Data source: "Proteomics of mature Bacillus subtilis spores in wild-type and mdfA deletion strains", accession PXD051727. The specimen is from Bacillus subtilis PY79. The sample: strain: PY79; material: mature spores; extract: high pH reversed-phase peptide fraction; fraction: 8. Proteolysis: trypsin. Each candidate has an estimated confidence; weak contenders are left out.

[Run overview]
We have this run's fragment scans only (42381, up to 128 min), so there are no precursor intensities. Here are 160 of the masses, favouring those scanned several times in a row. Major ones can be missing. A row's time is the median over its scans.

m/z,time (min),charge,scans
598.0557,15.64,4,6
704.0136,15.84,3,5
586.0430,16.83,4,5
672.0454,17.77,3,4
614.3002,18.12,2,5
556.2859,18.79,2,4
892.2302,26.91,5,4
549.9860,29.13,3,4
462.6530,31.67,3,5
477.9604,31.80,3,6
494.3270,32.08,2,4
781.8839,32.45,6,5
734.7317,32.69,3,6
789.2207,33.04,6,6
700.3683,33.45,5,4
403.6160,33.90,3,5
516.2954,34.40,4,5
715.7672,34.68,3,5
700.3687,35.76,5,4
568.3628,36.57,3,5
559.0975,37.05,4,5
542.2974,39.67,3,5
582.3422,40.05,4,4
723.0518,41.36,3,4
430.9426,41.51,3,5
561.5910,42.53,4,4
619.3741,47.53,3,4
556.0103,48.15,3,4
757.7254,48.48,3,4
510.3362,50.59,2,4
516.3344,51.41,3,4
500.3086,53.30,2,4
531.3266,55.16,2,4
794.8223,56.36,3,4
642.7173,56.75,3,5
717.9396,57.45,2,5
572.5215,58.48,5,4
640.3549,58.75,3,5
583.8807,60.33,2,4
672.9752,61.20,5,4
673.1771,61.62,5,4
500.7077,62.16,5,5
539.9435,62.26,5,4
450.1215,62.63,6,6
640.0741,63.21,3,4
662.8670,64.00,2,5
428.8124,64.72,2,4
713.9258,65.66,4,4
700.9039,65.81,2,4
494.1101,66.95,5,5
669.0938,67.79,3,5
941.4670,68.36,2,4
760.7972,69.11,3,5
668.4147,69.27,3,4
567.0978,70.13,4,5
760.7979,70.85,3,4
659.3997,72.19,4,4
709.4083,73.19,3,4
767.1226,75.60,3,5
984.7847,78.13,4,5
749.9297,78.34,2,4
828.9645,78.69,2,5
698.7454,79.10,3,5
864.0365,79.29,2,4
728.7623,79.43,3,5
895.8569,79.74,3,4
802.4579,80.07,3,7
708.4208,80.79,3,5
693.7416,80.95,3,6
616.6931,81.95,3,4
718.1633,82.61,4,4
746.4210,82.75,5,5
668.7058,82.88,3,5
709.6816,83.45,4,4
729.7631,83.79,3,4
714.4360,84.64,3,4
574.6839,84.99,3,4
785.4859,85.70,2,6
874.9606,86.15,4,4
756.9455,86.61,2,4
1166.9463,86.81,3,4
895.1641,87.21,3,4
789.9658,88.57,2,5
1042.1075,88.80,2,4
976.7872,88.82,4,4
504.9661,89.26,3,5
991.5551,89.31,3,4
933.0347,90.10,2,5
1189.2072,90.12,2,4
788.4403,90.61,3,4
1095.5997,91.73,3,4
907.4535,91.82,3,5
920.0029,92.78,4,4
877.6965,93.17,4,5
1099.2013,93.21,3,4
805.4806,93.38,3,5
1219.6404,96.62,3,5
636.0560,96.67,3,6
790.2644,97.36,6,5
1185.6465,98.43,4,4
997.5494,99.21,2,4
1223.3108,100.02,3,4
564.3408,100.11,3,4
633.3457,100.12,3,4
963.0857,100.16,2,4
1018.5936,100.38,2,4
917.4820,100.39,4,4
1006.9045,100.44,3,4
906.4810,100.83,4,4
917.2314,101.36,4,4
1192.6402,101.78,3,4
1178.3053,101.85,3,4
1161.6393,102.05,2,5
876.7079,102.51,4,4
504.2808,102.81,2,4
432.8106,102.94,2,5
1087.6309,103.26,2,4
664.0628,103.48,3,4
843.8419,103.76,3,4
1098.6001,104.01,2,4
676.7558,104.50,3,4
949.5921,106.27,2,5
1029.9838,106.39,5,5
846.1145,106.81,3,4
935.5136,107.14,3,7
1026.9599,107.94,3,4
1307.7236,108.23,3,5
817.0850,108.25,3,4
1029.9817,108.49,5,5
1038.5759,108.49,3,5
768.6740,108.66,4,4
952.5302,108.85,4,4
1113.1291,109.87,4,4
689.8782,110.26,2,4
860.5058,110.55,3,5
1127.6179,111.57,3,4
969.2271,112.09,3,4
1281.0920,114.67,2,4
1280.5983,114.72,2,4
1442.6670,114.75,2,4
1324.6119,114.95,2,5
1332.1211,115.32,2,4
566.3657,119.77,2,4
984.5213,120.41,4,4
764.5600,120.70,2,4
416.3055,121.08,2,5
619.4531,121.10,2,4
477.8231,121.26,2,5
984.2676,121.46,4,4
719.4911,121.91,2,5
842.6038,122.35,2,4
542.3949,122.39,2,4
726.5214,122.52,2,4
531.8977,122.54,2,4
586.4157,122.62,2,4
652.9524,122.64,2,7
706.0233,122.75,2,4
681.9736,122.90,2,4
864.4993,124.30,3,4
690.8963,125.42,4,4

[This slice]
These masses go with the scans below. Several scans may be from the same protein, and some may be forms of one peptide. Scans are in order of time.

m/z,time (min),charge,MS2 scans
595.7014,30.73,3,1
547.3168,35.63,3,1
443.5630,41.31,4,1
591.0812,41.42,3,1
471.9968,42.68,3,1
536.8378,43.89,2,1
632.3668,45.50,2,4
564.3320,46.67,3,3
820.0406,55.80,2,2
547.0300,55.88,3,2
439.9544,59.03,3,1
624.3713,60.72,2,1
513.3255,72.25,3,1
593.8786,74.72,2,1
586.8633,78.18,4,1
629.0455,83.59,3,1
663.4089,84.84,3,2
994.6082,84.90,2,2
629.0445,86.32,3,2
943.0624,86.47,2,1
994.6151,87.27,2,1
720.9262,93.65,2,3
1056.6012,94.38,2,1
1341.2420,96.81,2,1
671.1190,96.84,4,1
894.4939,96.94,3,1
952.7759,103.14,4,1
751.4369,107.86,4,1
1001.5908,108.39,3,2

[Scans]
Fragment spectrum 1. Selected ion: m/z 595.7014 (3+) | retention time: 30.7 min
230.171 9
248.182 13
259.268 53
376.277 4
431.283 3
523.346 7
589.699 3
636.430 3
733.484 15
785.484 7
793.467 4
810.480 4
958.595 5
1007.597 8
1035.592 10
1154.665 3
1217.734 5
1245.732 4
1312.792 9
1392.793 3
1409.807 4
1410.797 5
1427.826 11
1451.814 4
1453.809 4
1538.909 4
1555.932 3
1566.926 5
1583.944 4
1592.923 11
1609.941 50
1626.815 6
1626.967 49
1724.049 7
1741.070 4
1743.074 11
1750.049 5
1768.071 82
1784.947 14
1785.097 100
Assignments:
cleaved tag: 230.171
y1: 376.277
y2: 523.346
precursor-H2O³⁺: 589.699
y3: 636.430
y4: 733.484
b5-NH3: 810.480
y6: 958.595
b7-NH3: 1035.592
b9-NH3: 1245.732
y9: 1312.792
b10-NH3: 1392.793
precursor: 1785.097
Putative peptide: [TMT6plex]-SRPTRPQPLFK[TMT6plex] 90%
Source protein: CTP synthase (pyrG, P13242)

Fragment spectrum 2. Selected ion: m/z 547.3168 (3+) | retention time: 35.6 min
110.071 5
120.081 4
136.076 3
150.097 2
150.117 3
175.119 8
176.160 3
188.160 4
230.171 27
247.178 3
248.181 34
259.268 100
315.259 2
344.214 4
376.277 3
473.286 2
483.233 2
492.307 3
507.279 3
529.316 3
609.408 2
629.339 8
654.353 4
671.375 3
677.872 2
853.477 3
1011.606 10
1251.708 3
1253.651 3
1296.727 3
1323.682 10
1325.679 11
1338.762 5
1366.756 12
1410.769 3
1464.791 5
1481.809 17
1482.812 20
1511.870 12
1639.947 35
Assignments:
imm F: 120.081
imm Y: 136.076
y1: 175.119
cleaved tag: 230.171
b1: 344.214
b2: 507.279
y6: 629.339
b3: 654.353
b4: 1011.606
y9: 1296.727
a8: 1338.762
b8: 1366.756
precursor: 1639.947
Putative peptide: [TMT6plex]-NYFK[TMT6plex]PSGNVR 99%
Source protein: Uncharacterized protein YvbT (yvbT, O32254)

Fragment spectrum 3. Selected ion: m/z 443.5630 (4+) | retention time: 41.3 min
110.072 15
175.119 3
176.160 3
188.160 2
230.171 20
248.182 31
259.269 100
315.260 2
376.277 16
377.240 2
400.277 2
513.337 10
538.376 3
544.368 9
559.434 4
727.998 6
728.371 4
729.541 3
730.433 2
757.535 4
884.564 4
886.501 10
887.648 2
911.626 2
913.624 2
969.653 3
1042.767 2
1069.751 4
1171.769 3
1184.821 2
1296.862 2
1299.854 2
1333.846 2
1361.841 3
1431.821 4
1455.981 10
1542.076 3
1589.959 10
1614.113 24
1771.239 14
Assignments:
cleaved tag: 230.171
y1: 376.277
y3: 544.368
a1: 559.434
a3: 729.541
b3: 757.535
y7: 1184.821
precursor: 1771.239
Putative peptide: [TMT6plex]-K[TMT6plex]GLLK[TMT6plex]PAK[TMT6plex] 90%
Source protein: tRNA pseudouridine synthase B (truB, P32732)

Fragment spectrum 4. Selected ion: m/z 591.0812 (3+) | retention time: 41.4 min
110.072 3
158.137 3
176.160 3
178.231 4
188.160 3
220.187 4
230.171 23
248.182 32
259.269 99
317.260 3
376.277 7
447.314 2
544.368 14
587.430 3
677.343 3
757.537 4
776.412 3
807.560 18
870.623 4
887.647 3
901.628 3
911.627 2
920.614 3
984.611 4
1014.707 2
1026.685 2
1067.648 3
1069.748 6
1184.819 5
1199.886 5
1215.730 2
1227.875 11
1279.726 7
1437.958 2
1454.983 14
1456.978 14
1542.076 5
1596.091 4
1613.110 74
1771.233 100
Same neutral mass as scan 3, at another charge and at about the same time. The peaks in common include that scan's b3, y1, y3 and y7.
Assignments:
cleaved tag: 230.171
y1: 376.277
y2: 447.314
y3: 544.368
b1: 587.430
b3: 757.537
b4: 870.623
y4: 901.628
y5: 1014.707
y7: 1184.819
a5: 1199.886
b5: 1227.875
precursor: 1771.233
Putative peptide: [TMT6plex]-K[TMT6plex]GLLK[TMT6plex]PAK[TMT6plex] 90%
Source protein: tRNA pseudouridine synthase B (truB, P32732)

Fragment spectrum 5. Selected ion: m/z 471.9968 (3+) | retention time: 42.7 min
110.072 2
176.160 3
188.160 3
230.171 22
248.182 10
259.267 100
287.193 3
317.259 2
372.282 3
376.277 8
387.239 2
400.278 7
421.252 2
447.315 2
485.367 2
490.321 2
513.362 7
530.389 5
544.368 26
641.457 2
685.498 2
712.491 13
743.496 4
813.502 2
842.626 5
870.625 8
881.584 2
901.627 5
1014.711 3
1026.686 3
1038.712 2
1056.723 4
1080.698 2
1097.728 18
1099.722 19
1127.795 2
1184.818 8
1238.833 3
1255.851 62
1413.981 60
Relative to scan 4, the neutral mass is about 357.25 Da lighter. Recurring here: scan 4's y1, y2, y3, y4 and y5. Shifted by that mass: scan 4's b3 to 400.278 (b2 here), b4 to 513.362 (b3 here), b5 to 870.625 (b4 here).
Assignments:
cleaved tag: 230.171
b1: 287.193
a2: 372.282
y1: 376.277
b2: 400.278
y2: 447.315
a3: 485.367
b3: 513.362
y3: 544.368
a4: 842.626
b4: 870.625
y4: 901.627
y5: 1014.711
b6: 1038.712
y6: 1127.795
precursor: 1413.981
Putative peptide: [TMT6plex]-GLLK[TMT6plex]PAK[TMT6plex] 99%
Source protein: tRNA pseudouridine synthase B (truB, P32732)

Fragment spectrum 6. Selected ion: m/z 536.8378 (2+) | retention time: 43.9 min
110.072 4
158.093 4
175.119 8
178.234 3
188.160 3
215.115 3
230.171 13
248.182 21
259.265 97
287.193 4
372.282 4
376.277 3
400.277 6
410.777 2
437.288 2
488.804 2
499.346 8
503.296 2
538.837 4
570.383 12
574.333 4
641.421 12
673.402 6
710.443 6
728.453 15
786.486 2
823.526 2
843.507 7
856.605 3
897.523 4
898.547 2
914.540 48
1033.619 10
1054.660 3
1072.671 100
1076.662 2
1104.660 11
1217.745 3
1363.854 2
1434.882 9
Assignments:
y1-NH3: 158.093
y1: 175.119
y2-NH3: 215.115
cleaved tag: 230.171
b1: 287.193
a2: 372.282
b2: 400.277
b3: 499.346
y5: 503.296
b4: 570.383
y6: 574.333
b5: 641.421
y7: 673.402
b6-H2O: 710.443
b6: 728.453
y8: 786.486
b7-H2O: 823.526
precursor: 1072.671
Putative peptide: [TMT6plex]-GIVAASLGR 99%
Source protein: CTP synthase (pyrG, P13242)

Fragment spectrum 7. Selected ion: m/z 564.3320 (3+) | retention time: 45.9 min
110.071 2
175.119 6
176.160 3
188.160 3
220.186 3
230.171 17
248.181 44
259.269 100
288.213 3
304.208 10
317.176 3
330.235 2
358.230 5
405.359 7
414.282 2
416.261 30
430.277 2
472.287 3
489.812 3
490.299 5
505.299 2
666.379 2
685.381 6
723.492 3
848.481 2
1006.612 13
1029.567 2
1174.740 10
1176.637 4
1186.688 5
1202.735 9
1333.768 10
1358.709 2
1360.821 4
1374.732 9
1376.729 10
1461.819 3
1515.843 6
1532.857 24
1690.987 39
Assignments:
y1: 175.119
cleaved tag: 230.171
a1: 330.235
b1: 358.230
b2: 505.299
y5: 685.381
b5: 1006.612
a7: 1174.740
y8: 1186.688
b7: 1202.735
y9: 1333.768
precursor: 1690.987
Putative peptide: [TMT6plex]-QFGSK[TMT6plex]PVWQR 90%
Source protein: Regulator of sigma-W protease RasP (rasP, O31754)

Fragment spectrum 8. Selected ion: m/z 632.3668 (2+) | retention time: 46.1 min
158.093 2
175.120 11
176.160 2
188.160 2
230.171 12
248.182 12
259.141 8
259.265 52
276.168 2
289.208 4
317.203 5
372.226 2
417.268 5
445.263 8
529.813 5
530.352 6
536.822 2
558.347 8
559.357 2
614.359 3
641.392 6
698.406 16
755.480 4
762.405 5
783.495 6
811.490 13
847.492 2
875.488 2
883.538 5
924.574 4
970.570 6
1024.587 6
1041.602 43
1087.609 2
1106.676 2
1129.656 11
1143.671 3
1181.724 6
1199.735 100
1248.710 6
Assignments:
y1-NH3: 158.093
y1: 175.120
cleaved tag: 230.171
y2-NH3: 259.141
y2: 276.168
a1: 289.208
b1: 317.203
y3-NH3: 372.226
a2: 417.268
b2: 445.263
a3: 530.352
b3: 558.347
y5: 559.357
b5-CH4SO: 698.406
y7-CH4SO: 755.480
b5: 762.405
b6-CH4SO: 811.490
a6: 847.492
b6: 875.488
y8-CH4SO: 883.538
b7-CH4SO: 924.574
b7-H2O: 970.570
Putative peptide: [TMT6plex]-SQLM[Oxidation]GIITR 99%
Source protein: Uncharacterized protein YkuJ (ykuJ, O34588)

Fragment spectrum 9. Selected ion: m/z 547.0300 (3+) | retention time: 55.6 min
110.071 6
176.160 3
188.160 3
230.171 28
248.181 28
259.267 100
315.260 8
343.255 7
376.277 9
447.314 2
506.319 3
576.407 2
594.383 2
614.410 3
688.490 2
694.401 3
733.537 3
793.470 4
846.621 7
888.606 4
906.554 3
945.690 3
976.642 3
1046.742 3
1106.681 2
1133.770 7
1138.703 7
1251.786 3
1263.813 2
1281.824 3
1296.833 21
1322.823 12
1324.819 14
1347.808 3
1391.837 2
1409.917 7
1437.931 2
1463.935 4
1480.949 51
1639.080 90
Assignments:
cleaved tag: 230.171
a1: 315.260
b1: 343.255
y1: 376.277
b2: 506.319
b4: 694.401
y2: 733.537
b5: 793.470
y3: 846.621
b6: 906.554
y4: 945.690
y5: 1046.742
y6: 1133.770
b7: 1263.813
y7: 1296.833
precursor: 1639.080
Putative peptide: [TMT6plex]-IYSTVLK[TMT6plex]K[TMT6plex] 99%
Source protein: CTP synthase (pyrG, P13242)

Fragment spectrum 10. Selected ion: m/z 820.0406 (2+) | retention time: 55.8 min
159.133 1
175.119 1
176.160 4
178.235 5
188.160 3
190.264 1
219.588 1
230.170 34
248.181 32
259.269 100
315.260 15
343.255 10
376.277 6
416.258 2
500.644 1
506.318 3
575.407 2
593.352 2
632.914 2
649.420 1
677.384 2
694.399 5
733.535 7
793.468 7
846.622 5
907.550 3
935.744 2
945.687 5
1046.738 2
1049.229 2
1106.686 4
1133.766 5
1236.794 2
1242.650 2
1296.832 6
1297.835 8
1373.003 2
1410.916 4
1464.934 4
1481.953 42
Same neutral mass as scan 9, at another charge and at about the same time. The peaks in common include that scan's b5, y1, y2, y3, y4, y5, y6 and y7.
Assignments:
cleaved tag: 230.170
a1: 315.260
b1: 343.255
y1: 376.277
b2: 506.318
b3: 593.352
b4: 694.399
y2: 733.535
b5: 793.468
y3: 846.622
y4: 945.687
y5: 1046.738
y6: 1133.766
y7: 1296.832
y7 M+1: 1297.835
Putative peptide: [TMT6plex]-IYSTVLK[TMT6plex]K[TMT6plex] 99%
Source protein: CTP synthase (pyrG, P13242)

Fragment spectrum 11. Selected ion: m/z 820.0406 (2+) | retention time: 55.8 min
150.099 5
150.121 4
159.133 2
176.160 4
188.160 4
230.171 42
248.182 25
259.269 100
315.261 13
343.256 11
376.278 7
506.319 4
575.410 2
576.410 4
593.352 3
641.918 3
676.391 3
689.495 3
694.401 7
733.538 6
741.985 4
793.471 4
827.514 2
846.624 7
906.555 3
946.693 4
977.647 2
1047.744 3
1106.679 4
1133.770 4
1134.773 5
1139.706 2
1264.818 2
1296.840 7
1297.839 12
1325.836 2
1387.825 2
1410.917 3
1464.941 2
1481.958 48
The same precursor as scan 10 and at about the same time. Shared peaks include scan 10's b3, b4, b5, y1, y2, y3, y6 and y7.
Assignments:
cleaved tag: 230.171
a1: 315.261
b1: 343.256
y1: 376.278
b2: 506.319
b3: 593.352
b4-H2O: 676.391
b4: 694.401
y2: 733.538
b5: 793.471
y3: 846.624
b6: 906.555
y6: 1133.770
y6 M+1: 1134.773
y7: 1296.840
Putative peptide: [TMT6plex]-IYSTVLK[TMT6plex]K[TMT6plex] 99%
Source protein: CTP synthase (pyrG, P13242)

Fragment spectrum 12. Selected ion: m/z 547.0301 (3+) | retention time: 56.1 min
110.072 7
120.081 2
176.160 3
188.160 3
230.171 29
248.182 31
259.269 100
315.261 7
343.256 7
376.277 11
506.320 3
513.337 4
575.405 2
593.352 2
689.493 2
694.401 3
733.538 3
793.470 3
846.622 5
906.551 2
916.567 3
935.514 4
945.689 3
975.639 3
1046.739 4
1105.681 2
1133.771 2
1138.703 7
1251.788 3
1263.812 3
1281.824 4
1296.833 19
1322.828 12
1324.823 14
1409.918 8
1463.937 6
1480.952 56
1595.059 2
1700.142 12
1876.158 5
Same precursor as scan 9. The peaks in common include scan 9's b7, y1, y2, y3, y4, y5, y6 and y7.
Assignments:
cleaved tag: 230.171
a1: 315.261
b1: 343.256
y1: 376.277
b2: 506.320
b3: 593.352
b4: 694.401
y2: 733.538
b5: 793.470
y3: 846.622
b6: 906.551
y4: 945.689
y5: 1046.739
y6: 1133.771
b7: 1263.812
y7: 1296.833
Putative peptide: [TMT6plex]-IYSTVLK[TMT6plex]K[TMT6plex] 99%
Source protein: CTP synthase (pyrG, P13242)

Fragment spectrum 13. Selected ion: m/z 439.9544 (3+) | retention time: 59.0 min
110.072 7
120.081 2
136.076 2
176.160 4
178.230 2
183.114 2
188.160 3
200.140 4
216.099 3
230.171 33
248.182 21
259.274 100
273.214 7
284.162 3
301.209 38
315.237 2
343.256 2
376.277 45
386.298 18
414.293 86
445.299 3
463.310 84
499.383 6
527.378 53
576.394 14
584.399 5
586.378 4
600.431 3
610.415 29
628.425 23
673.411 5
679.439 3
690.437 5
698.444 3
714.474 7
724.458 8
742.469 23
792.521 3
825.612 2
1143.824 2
Assignments:
internal TN: 216.099
cleaved tag: 230.171
a1: 273.214
b1: 301.209
y1: 376.277
a2: 386.298
b2: 414.293
y2-H2O: 445.299
y2: 463.310
a3: 499.383
b3: 527.378
y3: 576.394
a4: 600.431
b4-H2O: 610.415
b4: 628.425
y4-NH3: 673.411
y4: 690.437
a5: 714.474
b5-H2O: 724.458
b5: 742.469
Putative peptide: [TMT6plex]-AILTNLSK[TMT6plex] 99%
Source protein: Regulator of sigma-W protease RasP (rasP, O31754)

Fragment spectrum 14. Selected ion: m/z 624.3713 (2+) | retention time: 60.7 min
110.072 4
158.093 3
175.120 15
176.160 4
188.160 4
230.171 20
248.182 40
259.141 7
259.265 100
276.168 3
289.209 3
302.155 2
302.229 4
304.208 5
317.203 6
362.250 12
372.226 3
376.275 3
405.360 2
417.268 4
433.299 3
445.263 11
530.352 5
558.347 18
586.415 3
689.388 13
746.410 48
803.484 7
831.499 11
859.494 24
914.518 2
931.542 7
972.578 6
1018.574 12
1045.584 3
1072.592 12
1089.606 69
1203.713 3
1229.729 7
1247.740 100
Against scan 8, the neutral mass is about 15.99 Da lighter. Recurring here: scan 8's b1, b2, b3, y1 and y2. Shifted by that mass: that scan's b5 to 746.410, b6 to 859.494.
Assignments:
y1-NH3: 158.093
y1: 175.120
cleaved tag: 230.171
y2-NH3: 259.141
y2: 276.168
a1: 289.209
internal LMG: 302.155
b1: 317.203
y3-NH3: 372.226
a2: 417.268
b2: 445.263
a3: 530.352
b3: 558.347
b4: 689.388
b5: 746.410
y7: 803.484
a6: 831.499
b6: 859.494
y8-NH3: 914.518
y8: 931.542
b7: 972.578
precursor: 1247.740
Putative peptide: [TMT6plex]-SQLMGIITR 99%
Source protein: Uncharacterized protein YkuJ (ykuJ, O34588)

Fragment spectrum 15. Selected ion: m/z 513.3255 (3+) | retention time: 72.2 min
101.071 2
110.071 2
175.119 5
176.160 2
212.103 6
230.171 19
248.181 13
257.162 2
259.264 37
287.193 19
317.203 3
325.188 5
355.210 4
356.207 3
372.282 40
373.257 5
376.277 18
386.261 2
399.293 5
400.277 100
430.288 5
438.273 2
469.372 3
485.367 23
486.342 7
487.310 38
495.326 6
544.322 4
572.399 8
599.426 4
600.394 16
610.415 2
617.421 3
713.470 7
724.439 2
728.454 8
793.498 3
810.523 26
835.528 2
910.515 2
Assignments:
imm Q: 101.071
y1: 175.119
cleaved tag: 230.171
y2-NH3: 257.162
b1: 317.203
internal PNI: 325.188
y3: 373.257
b2: 430.288
internal PNII: 438.273
y4: 486.342
b3: 487.310
a4: 572.399
y5: 599.426
b4: 600.394
y6: 713.470
b5: 728.454
y7-NH3: 793.498
y7: 810.523
Putative peptide: [TMT6plex]-SLGIQPNIIVVR 99%
Source protein: CTP synthase (pyrG, P13242)

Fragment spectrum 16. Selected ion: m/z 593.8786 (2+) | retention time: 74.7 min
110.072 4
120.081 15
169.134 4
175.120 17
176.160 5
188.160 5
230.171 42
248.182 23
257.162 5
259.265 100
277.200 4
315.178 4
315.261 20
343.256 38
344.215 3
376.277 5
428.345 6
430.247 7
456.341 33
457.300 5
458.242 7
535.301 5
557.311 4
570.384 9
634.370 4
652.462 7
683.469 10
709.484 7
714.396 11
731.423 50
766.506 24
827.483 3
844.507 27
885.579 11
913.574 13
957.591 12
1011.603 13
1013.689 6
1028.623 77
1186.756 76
Assignments:
imm F: 120.081
y1: 175.120
cleaved tag: 230.171
y2-NH3: 257.162
a1: 315.261
b1: 343.256
a2: 428.345
b2: 456.341
internal PVGGF: 458.242
y5: 535.301
internal PVGGFV: 557.311
y6: 634.370
b4: 652.462
b5: 709.484
y7-NH3: 714.396
y7: 731.423
b6: 766.506
y8-NH3: 827.483
y8: 844.507
a7: 885.579
b7: 913.574
precursor: 1186.756
Putative peptide: [TMT6plex]-LLPVGGFVR 99%
Source protein: Regulator of sigma-W protease RasP (rasP, O31754)

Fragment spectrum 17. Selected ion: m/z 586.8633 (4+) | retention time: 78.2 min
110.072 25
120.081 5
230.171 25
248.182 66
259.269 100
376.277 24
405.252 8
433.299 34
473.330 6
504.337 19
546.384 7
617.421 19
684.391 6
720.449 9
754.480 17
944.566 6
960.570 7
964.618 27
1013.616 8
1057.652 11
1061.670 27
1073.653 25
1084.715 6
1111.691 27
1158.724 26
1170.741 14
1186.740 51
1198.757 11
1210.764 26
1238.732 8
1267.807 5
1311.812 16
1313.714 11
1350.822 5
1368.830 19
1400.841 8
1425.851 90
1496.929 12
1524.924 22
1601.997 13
Assignments:
imm F: 120.081
cleaved tag: 230.171
y1: 376.277
y2: 433.299
y3: 546.384
y5: 720.449
b4: 964.618
b5: 1111.691
b6: 1210.764
b7: 1311.812
b8-H2O: 1350.822
b8: 1368.830
b9: 1425.851
a10: 1496.929
b10: 1524.924
Putative peptide: [TMT6plex]-TK[TMT6plex]YIFVTGGVVSSLGK[TMT6plex] picked at isotope +1 99%
Source protein: CTP synthase (pyrG, P13242)

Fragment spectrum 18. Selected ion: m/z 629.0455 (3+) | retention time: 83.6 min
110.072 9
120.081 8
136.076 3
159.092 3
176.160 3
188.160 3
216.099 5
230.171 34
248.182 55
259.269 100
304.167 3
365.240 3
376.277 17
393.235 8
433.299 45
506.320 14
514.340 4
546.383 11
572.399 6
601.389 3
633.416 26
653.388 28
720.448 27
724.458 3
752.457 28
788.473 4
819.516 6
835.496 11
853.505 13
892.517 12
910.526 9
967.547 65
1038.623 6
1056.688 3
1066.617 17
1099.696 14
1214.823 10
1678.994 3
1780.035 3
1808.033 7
Assignments:
imm F: 120.081
imm Y: 136.076
internal TGG: 216.099
cleaved tag: 230.171
a1: 365.240
y1: 376.277
b1: 393.235
y2: 433.299
b2: 506.320
y3: 546.383
y4: 633.416
b3: 653.388
y5: 720.448
a4: 724.458
b4: 752.457
y6: 819.516
b5-H2O: 835.496
b5: 853.505
b6-H2O: 892.517
b6: 910.526
b7: 967.547
a8: 1038.623
b8: 1066.617
Putative peptide: [TMT6plex]-YIFVTGGVVSSLGK[TMT6plex] 99%
Source protein: CTP synthase (pyrG, P13242)

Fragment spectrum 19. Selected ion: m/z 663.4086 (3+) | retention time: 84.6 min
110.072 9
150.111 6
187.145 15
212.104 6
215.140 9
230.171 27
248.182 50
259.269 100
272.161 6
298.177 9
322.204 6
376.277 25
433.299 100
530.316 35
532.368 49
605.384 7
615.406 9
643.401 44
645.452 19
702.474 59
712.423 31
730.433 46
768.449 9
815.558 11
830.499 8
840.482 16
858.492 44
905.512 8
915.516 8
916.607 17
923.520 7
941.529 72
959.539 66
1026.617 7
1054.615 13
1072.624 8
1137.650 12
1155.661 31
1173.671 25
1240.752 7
Assignments:
internal TI-CO: 187.145
internal TI: 215.140
cleaved tag: 230.171
internal TIG: 272.161
y1: 376.277
y2: 433.299
b3: 530.316
y3: 532.368
a4: 615.406
b4: 643.401
y4: 645.452
y5: 702.474
b5-H2O: 712.423
b5: 730.433
y6: 815.558
y14²⁺: 830.499
b6-H2O: 840.482
b6: 858.492
y7: 916.607
b7-H2O: 941.529
b7: 959.539
b8-H2O: 1054.615
b8: 1072.624
b9-H2O: 1155.661
b9: 1173.671
Putative peptide: [TMT6plex]-VSNLSQTITIGLVGK[TMT6plex] 99%
Source protein: CTP synthase (pyrG, P13242)

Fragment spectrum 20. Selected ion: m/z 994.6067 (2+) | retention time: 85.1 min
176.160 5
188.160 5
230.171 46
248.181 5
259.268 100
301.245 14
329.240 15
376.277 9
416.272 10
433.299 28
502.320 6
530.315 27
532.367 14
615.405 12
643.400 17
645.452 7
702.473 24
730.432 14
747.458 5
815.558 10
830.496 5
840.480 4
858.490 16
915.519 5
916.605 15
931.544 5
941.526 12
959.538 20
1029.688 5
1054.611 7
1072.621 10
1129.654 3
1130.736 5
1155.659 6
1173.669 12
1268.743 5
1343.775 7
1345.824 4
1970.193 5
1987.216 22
The same neutral mass as scan 19, at another charge and at about the same time. The peaks in common include scan 19's y1, y2, y3, y4, y5, y6, y7 and y14²⁺.
Assignments:
cleaved tag: 230.171
a1: 301.245
b1: 329.240
y1: 376.277
b2: 416.272
y2: 433.299
a3: 502.320
b3: 530.315
y3: 532.367
a4: 615.405
b4: 643.400
y4: 645.452
y5: 702.473
b5: 730.432
y6: 815.558
y14²⁺: 830.496
b6-H2O: 840.480
b6: 858.490
y7: 916.605
a7: 931.544
b7-H2O: 941.526
b7: 959.538
y8: 1029.688
b8-H2O: 1054.611
b8: 1072.621
y9: 1130.736
b9-H2O: 1155.659
b9: 1173.669
b10-H2O: 1268.743
b11: 1343.775
y11: 1345.824
Putative peptide: [TMT6plex]-VSNLSQTITIGLVGK[TMT6plex] 99%
Source protein: CTP synthase (pyrG, P13242)

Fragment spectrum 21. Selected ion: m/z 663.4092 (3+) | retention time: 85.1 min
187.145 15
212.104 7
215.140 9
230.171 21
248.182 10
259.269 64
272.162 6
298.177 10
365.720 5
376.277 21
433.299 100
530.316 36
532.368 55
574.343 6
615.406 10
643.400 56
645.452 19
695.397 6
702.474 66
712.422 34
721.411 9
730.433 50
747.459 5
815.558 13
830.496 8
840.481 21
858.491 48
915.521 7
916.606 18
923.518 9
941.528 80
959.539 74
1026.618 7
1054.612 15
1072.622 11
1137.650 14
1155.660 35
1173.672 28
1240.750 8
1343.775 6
Same precursor as scan 19. Shared peaks include scan 19's y1, y2, y3, y4, y5, y6, y7 and y14²⁺.
Assignments:
internal TI-CO: 187.145
internal TI: 215.140
cleaved tag: 230.171
internal TIG: 272.162
y1: 376.277
y2: 433.299
b3: 530.316
y3: 532.368
a4: 615.406
b4: 643.400
y4: 645.452
y5: 702.474
b5-H2O: 712.422
b5: 730.433
y6: 815.558
y14²⁺: 830.496
b6-H2O: 840.481
b6: 858.491
y7: 916.606
b7-H2O: 941.528
b7: 959.539
b8-H2O: 1054.612
b8: 1072.622
b9-H2O: 1155.660
b9: 1173.672
b11: 1343.775
Putative peptide: [TMT6plex]-VSNLSQTITIGLVGK[TMT6plex] 99%
Source protein: CTP synthase (pyrG, P13242)

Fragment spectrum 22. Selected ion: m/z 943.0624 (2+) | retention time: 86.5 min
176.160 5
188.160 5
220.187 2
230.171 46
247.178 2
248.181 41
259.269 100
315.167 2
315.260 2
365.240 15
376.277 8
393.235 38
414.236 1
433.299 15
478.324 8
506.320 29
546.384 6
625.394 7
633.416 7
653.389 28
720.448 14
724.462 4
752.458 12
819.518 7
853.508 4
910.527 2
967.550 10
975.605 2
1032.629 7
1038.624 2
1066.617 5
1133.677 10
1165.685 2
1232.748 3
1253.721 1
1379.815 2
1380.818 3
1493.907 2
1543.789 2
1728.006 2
Same neutral mass as scan 18, at another charge, but 3 min later. Shared peaks include scan 18's b7, b8, y1, y2, y3, y4, y5 and y6.
Assignments:
cleaved tag: 230.171
internal VTGG: 315.167
a1: 365.240
y1: 376.277
b1: 393.235
y2: 433.299
a2: 478.324
b2: 506.320
y3: 546.384
a3: 625.394
y4: 633.416
b3: 653.389
y5: 720.448
a4: 724.462
b4: 752.458
y6: 819.518
b5: 853.508
b6: 910.527
b7: 967.550
y8: 975.605
y9: 1032.629
a8: 1038.624
b8: 1066.617
y10: 1133.677
b9: 1165.685
y11: 1232.748
y12: 1379.815
y12 M+1: 1380.818
Putative peptide: [TMT6plex]-YIFVTGGVVSSLGK[TMT6plex] 99%
Source protein: CTP synthase (pyrG, P13242)

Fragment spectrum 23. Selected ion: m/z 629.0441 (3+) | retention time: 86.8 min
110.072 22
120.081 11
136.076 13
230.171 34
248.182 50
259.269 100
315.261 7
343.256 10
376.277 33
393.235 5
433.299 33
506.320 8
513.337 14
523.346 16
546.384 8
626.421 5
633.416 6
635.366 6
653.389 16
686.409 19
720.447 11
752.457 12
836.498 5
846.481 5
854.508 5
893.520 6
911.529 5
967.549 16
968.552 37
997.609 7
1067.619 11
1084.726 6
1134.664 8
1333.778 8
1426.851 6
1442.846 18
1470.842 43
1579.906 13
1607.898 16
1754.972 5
Same neutral mass as scan 22, in a different charge state and at about the same time. The peaks in common include scan 22's b3, b4, b7, y1, y2, y3, y4 and y5.
Assignments:
imm F: 120.081
imm Y: 136.076
cleaved tag: 230.171
y1: 376.277
b1: 393.235
y2: 433.299
b2: 506.320
y3: 546.384
y4: 633.416
b3: 653.389
y5: 720.447
b4: 752.457
b7: 967.549
Putative peptide: [TMT6plex]-YIFVTGGVVSSLGK[TMT6plex] 99%
Source protein: CTP synthase (pyrG, P13242)

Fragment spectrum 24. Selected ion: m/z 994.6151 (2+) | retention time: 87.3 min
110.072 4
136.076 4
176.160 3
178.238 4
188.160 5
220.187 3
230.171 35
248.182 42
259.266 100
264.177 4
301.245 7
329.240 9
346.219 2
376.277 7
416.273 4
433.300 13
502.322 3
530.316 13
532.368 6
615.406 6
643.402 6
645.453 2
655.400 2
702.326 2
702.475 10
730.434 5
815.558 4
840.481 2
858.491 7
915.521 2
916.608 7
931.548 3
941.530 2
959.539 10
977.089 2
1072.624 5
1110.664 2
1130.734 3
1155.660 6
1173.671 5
The same neutral mass as scan 21, in a different charge state, but 2 min later. The peaks in common include scan 21's b9, y1, y2, y3, y4, y5, y6 and y7.
Assignments:
cleaved tag: 230.171
a1: 301.245
b1: 329.240
y1: 376.277
b2: 416.273
y2: 433.300
a3: 502.322
b3: 530.316
y3: 532.368
a4: 615.406
b4: 643.402
y4: 645.453
y5: 702.475
b5: 730.434
y6: 815.558
b6-H2O: 840.481
b6: 858.491
y7: 916.608
a7: 931.548
b7-H2O: 941.530
b7: 959.539
b8: 1072.624
y9: 1130.734
b9-H2O: 1155.660
b9: 1173.671
Putative peptide: [TMT6plex]-VSNLSQTITIGLVGK[TMT6plex] 99%
Source protein: CTP synthase (pyrG, P13242)

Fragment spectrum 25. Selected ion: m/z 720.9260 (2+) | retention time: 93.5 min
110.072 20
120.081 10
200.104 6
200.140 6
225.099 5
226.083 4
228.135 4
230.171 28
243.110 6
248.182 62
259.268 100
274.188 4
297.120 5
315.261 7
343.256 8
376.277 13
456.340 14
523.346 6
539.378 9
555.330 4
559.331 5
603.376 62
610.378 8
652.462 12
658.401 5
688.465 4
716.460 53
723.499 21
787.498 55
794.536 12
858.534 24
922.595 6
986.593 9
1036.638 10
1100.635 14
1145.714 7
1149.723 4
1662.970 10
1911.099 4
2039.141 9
Assignments: none
Putative peptide: none found

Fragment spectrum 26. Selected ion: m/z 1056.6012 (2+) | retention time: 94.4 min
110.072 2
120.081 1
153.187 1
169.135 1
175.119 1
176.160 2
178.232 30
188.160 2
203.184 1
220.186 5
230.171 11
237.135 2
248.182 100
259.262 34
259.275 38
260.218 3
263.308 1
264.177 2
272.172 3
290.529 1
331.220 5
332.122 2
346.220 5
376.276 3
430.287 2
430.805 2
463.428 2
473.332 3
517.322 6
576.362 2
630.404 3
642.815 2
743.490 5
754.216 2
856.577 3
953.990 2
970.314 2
Assignments:
imm H: 110.072
imm F: 120.081
y1: 175.119
cleaved tag: 230.171
y2: 272.172
b1: 331.220
b2: 430.287
b3: 517.322
b4: 630.404
b5: 743.490
b6: 856.577
Putative peptide: [TMT6plex]-TVSLLLEC[Carbamidomethyl]QLFAHVPR 85% or something else 15%
Source protein: Uncharacterized protein YqgN (yqgN, P54491)

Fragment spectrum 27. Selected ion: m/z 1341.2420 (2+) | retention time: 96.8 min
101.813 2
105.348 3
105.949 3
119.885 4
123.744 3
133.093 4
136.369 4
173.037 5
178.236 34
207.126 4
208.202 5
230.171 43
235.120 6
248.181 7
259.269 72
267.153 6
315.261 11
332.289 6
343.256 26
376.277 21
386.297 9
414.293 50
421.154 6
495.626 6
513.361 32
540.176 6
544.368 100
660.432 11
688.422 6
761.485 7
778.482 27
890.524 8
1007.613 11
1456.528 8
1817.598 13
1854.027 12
Assignments:
internal PH-CO: 207.126
cleaved tag: 230.171
internal PH: 235.120
a1: 315.261
b1: 343.256
y1: 376.277
a2: 386.297
b2: 414.293
b3: 513.361
y3: 544.368
b4: 660.432
b5: 761.485
y5: 778.482
b6: 890.524
Putative peptide: [TMT6plex]-IAVFTESGTC[Carbamidomethyl]LAIYFPHPAK[TMT6plex] picked at isotope +1 90%
Source protein: tRNA pseudouridine synthase B (truB, P32732)

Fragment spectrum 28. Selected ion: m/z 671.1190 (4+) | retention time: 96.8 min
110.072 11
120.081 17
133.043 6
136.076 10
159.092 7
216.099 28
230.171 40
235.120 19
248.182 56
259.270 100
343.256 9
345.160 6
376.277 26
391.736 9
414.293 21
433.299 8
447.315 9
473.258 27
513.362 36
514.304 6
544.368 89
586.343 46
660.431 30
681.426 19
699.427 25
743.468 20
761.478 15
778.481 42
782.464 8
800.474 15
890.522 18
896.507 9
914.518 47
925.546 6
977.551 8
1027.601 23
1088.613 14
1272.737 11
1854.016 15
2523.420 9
Assignments:
imm H: 110.072
imm F: 120.081
imm C(cam): 133.043
imm Y: 136.076
cleaved tag: 230.171
internal PH: 235.120
b1: 343.256
internal C[Carbamidomethyl]LA: 345.160
y1: 376.277
b2: 414.293
y2: 447.315
b3: 513.362
y3: 544.368
b4: 660.431
y4: 681.426
b5-H2O: 743.468
b5: 761.478
y5: 778.481
b6: 890.522
y6: 925.546
b7: 977.551
y7: 1088.613
y9: 1272.737
Putative peptide: [TMT6plex]-IAVFTESGTC[Carbamidomethyl]LAIYFPHPAK[TMT6plex] picked at isotope +1 99%
Source protein: tRNA pseudouridine synthase B (truB, P32732)

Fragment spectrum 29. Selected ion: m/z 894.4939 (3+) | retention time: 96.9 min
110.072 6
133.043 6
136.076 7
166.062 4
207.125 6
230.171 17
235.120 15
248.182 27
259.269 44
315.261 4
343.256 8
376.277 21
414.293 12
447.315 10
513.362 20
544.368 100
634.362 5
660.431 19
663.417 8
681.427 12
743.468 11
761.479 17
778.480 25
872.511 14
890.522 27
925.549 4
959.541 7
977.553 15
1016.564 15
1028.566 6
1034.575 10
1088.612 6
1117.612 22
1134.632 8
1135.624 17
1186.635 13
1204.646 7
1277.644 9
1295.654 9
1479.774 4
Assignments:
imm H: 110.072
imm C(cam): 133.043
imm Y: 136.076
internal PH-CO: 207.125
cleaved tag: 230.171
internal PH: 235.120
a1: 315.261
b1: 343.256
y1: 376.277
b2: 414.293
y2: 447.315
b3: 513.362
y3: 544.368
b4: 660.431
y4-H2O: 663.417
y4: 681.427
b5-H2O: 743.468
b5: 761.479
y5: 778.480
b6-H2O: 872.511
b6: 890.522
y6: 925.549
b7-H2O: 959.541
b7: 977.553
b8-H2O: 1016.564
b8: 1034.575
y7: 1088.612
b9-H2O: 1117.612
b9: 1135.624
b10-H2O: 1277.644
b10: 1295.654
b12: 1479.774
Putative peptide: [TMT6plex]-IAVFTESGTC[Carbamidomethyl]LAIYFPHPAK[TMT6plex] picked at isotope +1 99%
Source protein: tRNA pseudouridine synthase B (truB, P32732)

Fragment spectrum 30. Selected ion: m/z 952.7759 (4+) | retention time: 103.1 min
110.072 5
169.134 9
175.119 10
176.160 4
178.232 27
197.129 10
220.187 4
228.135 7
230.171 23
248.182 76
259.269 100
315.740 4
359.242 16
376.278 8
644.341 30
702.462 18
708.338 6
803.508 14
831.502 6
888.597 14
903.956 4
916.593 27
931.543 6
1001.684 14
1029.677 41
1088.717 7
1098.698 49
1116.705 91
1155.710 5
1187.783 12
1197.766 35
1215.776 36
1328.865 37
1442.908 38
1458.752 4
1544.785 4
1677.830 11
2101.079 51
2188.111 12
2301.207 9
Assignments:
internal PV-CO: 169.134
y1: 175.119
internal PV: 197.129
internal LN: 228.135
cleaved tag: 230.171
y3: 359.242
y6-CH4SO: 644.341
b2: 702.462
y6: 708.338
b3: 803.508
a4: 888.597
b4: 916.593
a5: 1001.684
b5: 1029.677
a6: 1088.717
b6-H2O: 1098.698
b6: 1116.705
a7: 1187.783
b7-H2O: 1197.766
b7: 1215.776
b8: 1328.865
b9: 1442.908
y16-CH4SO: 1677.830
y20-CH4SO: 2101.079
y21-CH4SO: 2188.111
y22-CH4SO: 2301.207
Putative peptide: [TMT6plex]-K[TMT6plex]DTLLSVLNLSPVVQGGTIAESFRN[Deamidated]SM[Oxidation]DLAR picked at isotope +1 55% or [TMT6plex]-K[TMT6plex]DTLLSVLNLSPVVQGGTIAESFRNSM[Oxidation]DLAR picked at isotope +2 25% or [TMT6plex]-K[TMT6plex]DTLLSVLNLSPVVQ[Deamidated]GGTIAESFRNSM[Oxidation]DLAR picked at isotope +1 5%
Source protein: Uncharacterized protein YvbT (yvbT, O32254)

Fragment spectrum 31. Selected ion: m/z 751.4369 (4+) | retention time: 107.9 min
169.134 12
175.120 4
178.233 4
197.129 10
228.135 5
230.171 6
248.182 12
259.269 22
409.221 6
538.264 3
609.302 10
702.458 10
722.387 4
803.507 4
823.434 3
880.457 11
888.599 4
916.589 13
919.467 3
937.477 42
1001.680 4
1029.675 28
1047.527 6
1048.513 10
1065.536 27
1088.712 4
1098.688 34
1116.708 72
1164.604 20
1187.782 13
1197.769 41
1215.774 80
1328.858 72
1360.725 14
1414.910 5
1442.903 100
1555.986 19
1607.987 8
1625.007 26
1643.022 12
Assignments:
internal PV-CO: 169.134
y1: 175.120
internal PV: 197.129
internal LN: 228.135
cleaved tag: 230.171
y3: 409.221
y4: 538.264
y5: 609.302
b2: 702.458
y6: 722.387
b3: 803.507
y7: 823.434
y8: 880.457
a4: 888.599
b4: 916.589
y9-H2O: 919.467
y9: 937.477
a5: 1001.680
b5: 1029.675
y10-H2O: 1047.527
y10-NH3: 1048.513
y10: 1065.536
a6: 1088.712
b6-H2O: 1098.688
b6: 1116.708
y11: 1164.604
a7: 1187.782
b7-H2O: 1197.769
b7: 1215.774
b8: 1328.858
y13: 1360.725
a9: 1414.910
b9: 1442.903
b10: 1555.986
b11-H2O: 1625.007
b11: 1643.022
Putative peptide: [TMT6plex]-K[TMT6plex]DTLLSVLNLSPVVQGGTIAESFR 99%
Source protein: Uncharacterized protein YvbT (yvbT, O32254)

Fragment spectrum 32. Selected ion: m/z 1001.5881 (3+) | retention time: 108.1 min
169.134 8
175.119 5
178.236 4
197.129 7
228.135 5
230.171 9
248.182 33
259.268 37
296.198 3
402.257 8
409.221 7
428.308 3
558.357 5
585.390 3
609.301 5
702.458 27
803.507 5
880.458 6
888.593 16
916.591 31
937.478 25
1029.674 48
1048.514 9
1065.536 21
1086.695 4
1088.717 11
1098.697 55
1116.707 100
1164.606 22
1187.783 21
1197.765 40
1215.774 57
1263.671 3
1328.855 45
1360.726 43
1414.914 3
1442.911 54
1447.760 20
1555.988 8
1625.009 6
Same neutral mass as scan 31, at another charge and at about the same time. The peaks in common include that scan's y1, y3, y5, y8, y9, y10, y11 and y13.
Assignments:
internal PV-CO: 169.134
y1: 175.119
internal PV: 197.129
internal LN: 228.135
cleaved tag: 230.171
internal PVV: 296.198
b3²⁺: 402.257
y3: 409.221
y5: 609.301
b2: 702.458
b3: 803.507
y8: 880.458
a4: 888.593
b4: 916.591
y9: 937.478
b5: 1029.674
y10-NH3: 1048.514
y10: 1065.536
a6: 1088.717
b6-H2O: 1098.697
b6: 1116.707
y11: 1164.606
a7: 1187.783
b7-H2O: 1197.765
b7: 1215.774
y12: 1263.671
b8: 1328.855
y13: 1360.726
a9: 1414.914
b9: 1442.911
y14: 1447.760
b10: 1555.988
b11-H2O: 1625.009
Putative peptide: [TMT6plex]-K[TMT6plex]DTLLSVLNLSPVVQGGTIAESFR 90%
Source protein: Uncharacterized protein YvbT (yvbT, O32254)

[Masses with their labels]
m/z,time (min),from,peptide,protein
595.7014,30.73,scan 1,[TMT6plex]-SRPTRPQPLFK[TMT6plex],pyrG
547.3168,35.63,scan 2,[TMT6plex]-NYFK[TMT6plex]PSGNVR,yvbT
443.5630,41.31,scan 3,[TMT6plex]-K[TMT6plex]GLLK[TMT6plex]PAK[TMT6plex],truB
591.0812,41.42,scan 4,[TMT6plex]-K[TMT6plex]GLLK[TMT6plex]PAK[TMT6plex],truB
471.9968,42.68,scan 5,[TMT6plex]-GLLK[TMT6plex]PAK[TMT6plex],truB
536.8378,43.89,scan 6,[TMT6plex]-GIVAASLGR,pyrG
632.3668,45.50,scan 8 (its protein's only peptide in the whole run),[TMT6plex]-SQLM[Oxidation]GIITR,ykuJ (rests on one peptide)
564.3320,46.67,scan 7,[TMT6plex]-QFGSK[TMT6plex]PVWQR,rasP
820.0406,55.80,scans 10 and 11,[TMT6plex]-IYSTVLK[TMT6plex]K[TMT6plex],pyrG
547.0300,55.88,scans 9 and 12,[TMT6plex]-IYSTVLK[TMT6plex]K[TMT6plex],pyrG
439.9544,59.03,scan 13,[TMT6plex]-AILTNLSK[TMT6plex],rasP
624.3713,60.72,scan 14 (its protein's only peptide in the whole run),[TMT6plex]-SQLMGIITR,ykuJ (rests on one peptide)
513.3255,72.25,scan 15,[TMT6plex]-SLGIQPNIIVVR,pyrG
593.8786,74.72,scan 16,[TMT6plex]-LLPVGGFVR,rasP
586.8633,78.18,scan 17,[TMT6plex]-TK[TMT6plex]YIFVTGGVVSSLGK[TMT6plex] picked at isotope +1,pyrG
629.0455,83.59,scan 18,[TMT6plex]-YIFVTGGVVSSLGK[TMT6plex],pyrG
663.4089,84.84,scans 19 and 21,[TMT6plex]-VSNLSQTITIGLVGK[TMT6plex],pyrG
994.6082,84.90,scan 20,[TMT6plex]-VSNLSQTITIGLVGK[TMT6plex],pyrG
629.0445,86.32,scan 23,[TMT6plex]-YIFVTGGVVSSLGK[TMT6plex],pyrG
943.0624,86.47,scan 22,[TMT6plex]-YIFVTGGVVSSLGK[TMT6plex],pyrG
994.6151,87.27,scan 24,[TMT6plex]-VSNLSQTITIGLVGK[TMT6plex],pyrG
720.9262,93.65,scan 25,unassigned,-
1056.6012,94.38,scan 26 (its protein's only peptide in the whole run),[TMT6plex]-TVSLLLEC[Carbamidomethyl]QLFAHVPR,yqgN (rests on one peptide)
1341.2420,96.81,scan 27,[TMT6plex]-IAVFTESGTC[Carbamidomethyl]LAIYFPHPAK[TMT6plex] picked at isotope +1,truB
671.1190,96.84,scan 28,[TMT6plex]-IAVFTESGTC[Carbamidomethyl]LAIYFPHPAK[TMT6plex] picked at isotope +1,truB
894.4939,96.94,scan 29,[TMT6plex]-IAVFTESGTC[Carbamidomethyl]LAIYFPHPAK[TMT6plex] picked at isotope +1,truB
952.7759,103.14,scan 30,[TMT6plex]-K[TMT6plex]DTLLSVLNLSPVVQGGTIAESFRN[Deamidated]SM[Oxidation]DLAR picked at isotope +1 (uncertain),yvbT
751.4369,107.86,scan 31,[TMT6plex]-K[TMT6plex]DTLLSVLNLSPVVQGGTIAESFR,yvbT
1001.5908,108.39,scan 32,[TMT6plex]-K[TMT6plex]DTLLSVLNLSPVVQGGTIAESFR,yvbT

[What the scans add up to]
- Scans 1, 6, 9, 10, 11, 12, 15, 17, 18, 19, 20, 21, 22, 23 and 24: 7 peptides of CTP synthase (pyrG, P13242). These scans cover residues 2-26, 94-101, 201-212, 284-298 and 512-522 of its 535 residues.
- Scans 2, 30, 31 and 32: 3 peptides of Uncharacterized protein YvbT (yvbT, O32254). These scans cover residues 7-37 and 146-155 of its 336 residues.
- Scans 3, 4, 5, 27, 28 and 29: 3 peptides of tRNA pseudouridine synthase B (truB, P32732). These scans cover residues 274-301 of its 309 residues.
- Scans 7, 13 and 16: 3 peptides of Regulator of sigma-W protease RasP (rasP, O31754). These scans cover residues 60-68, 162-171 and 310-317 of its 422 residues.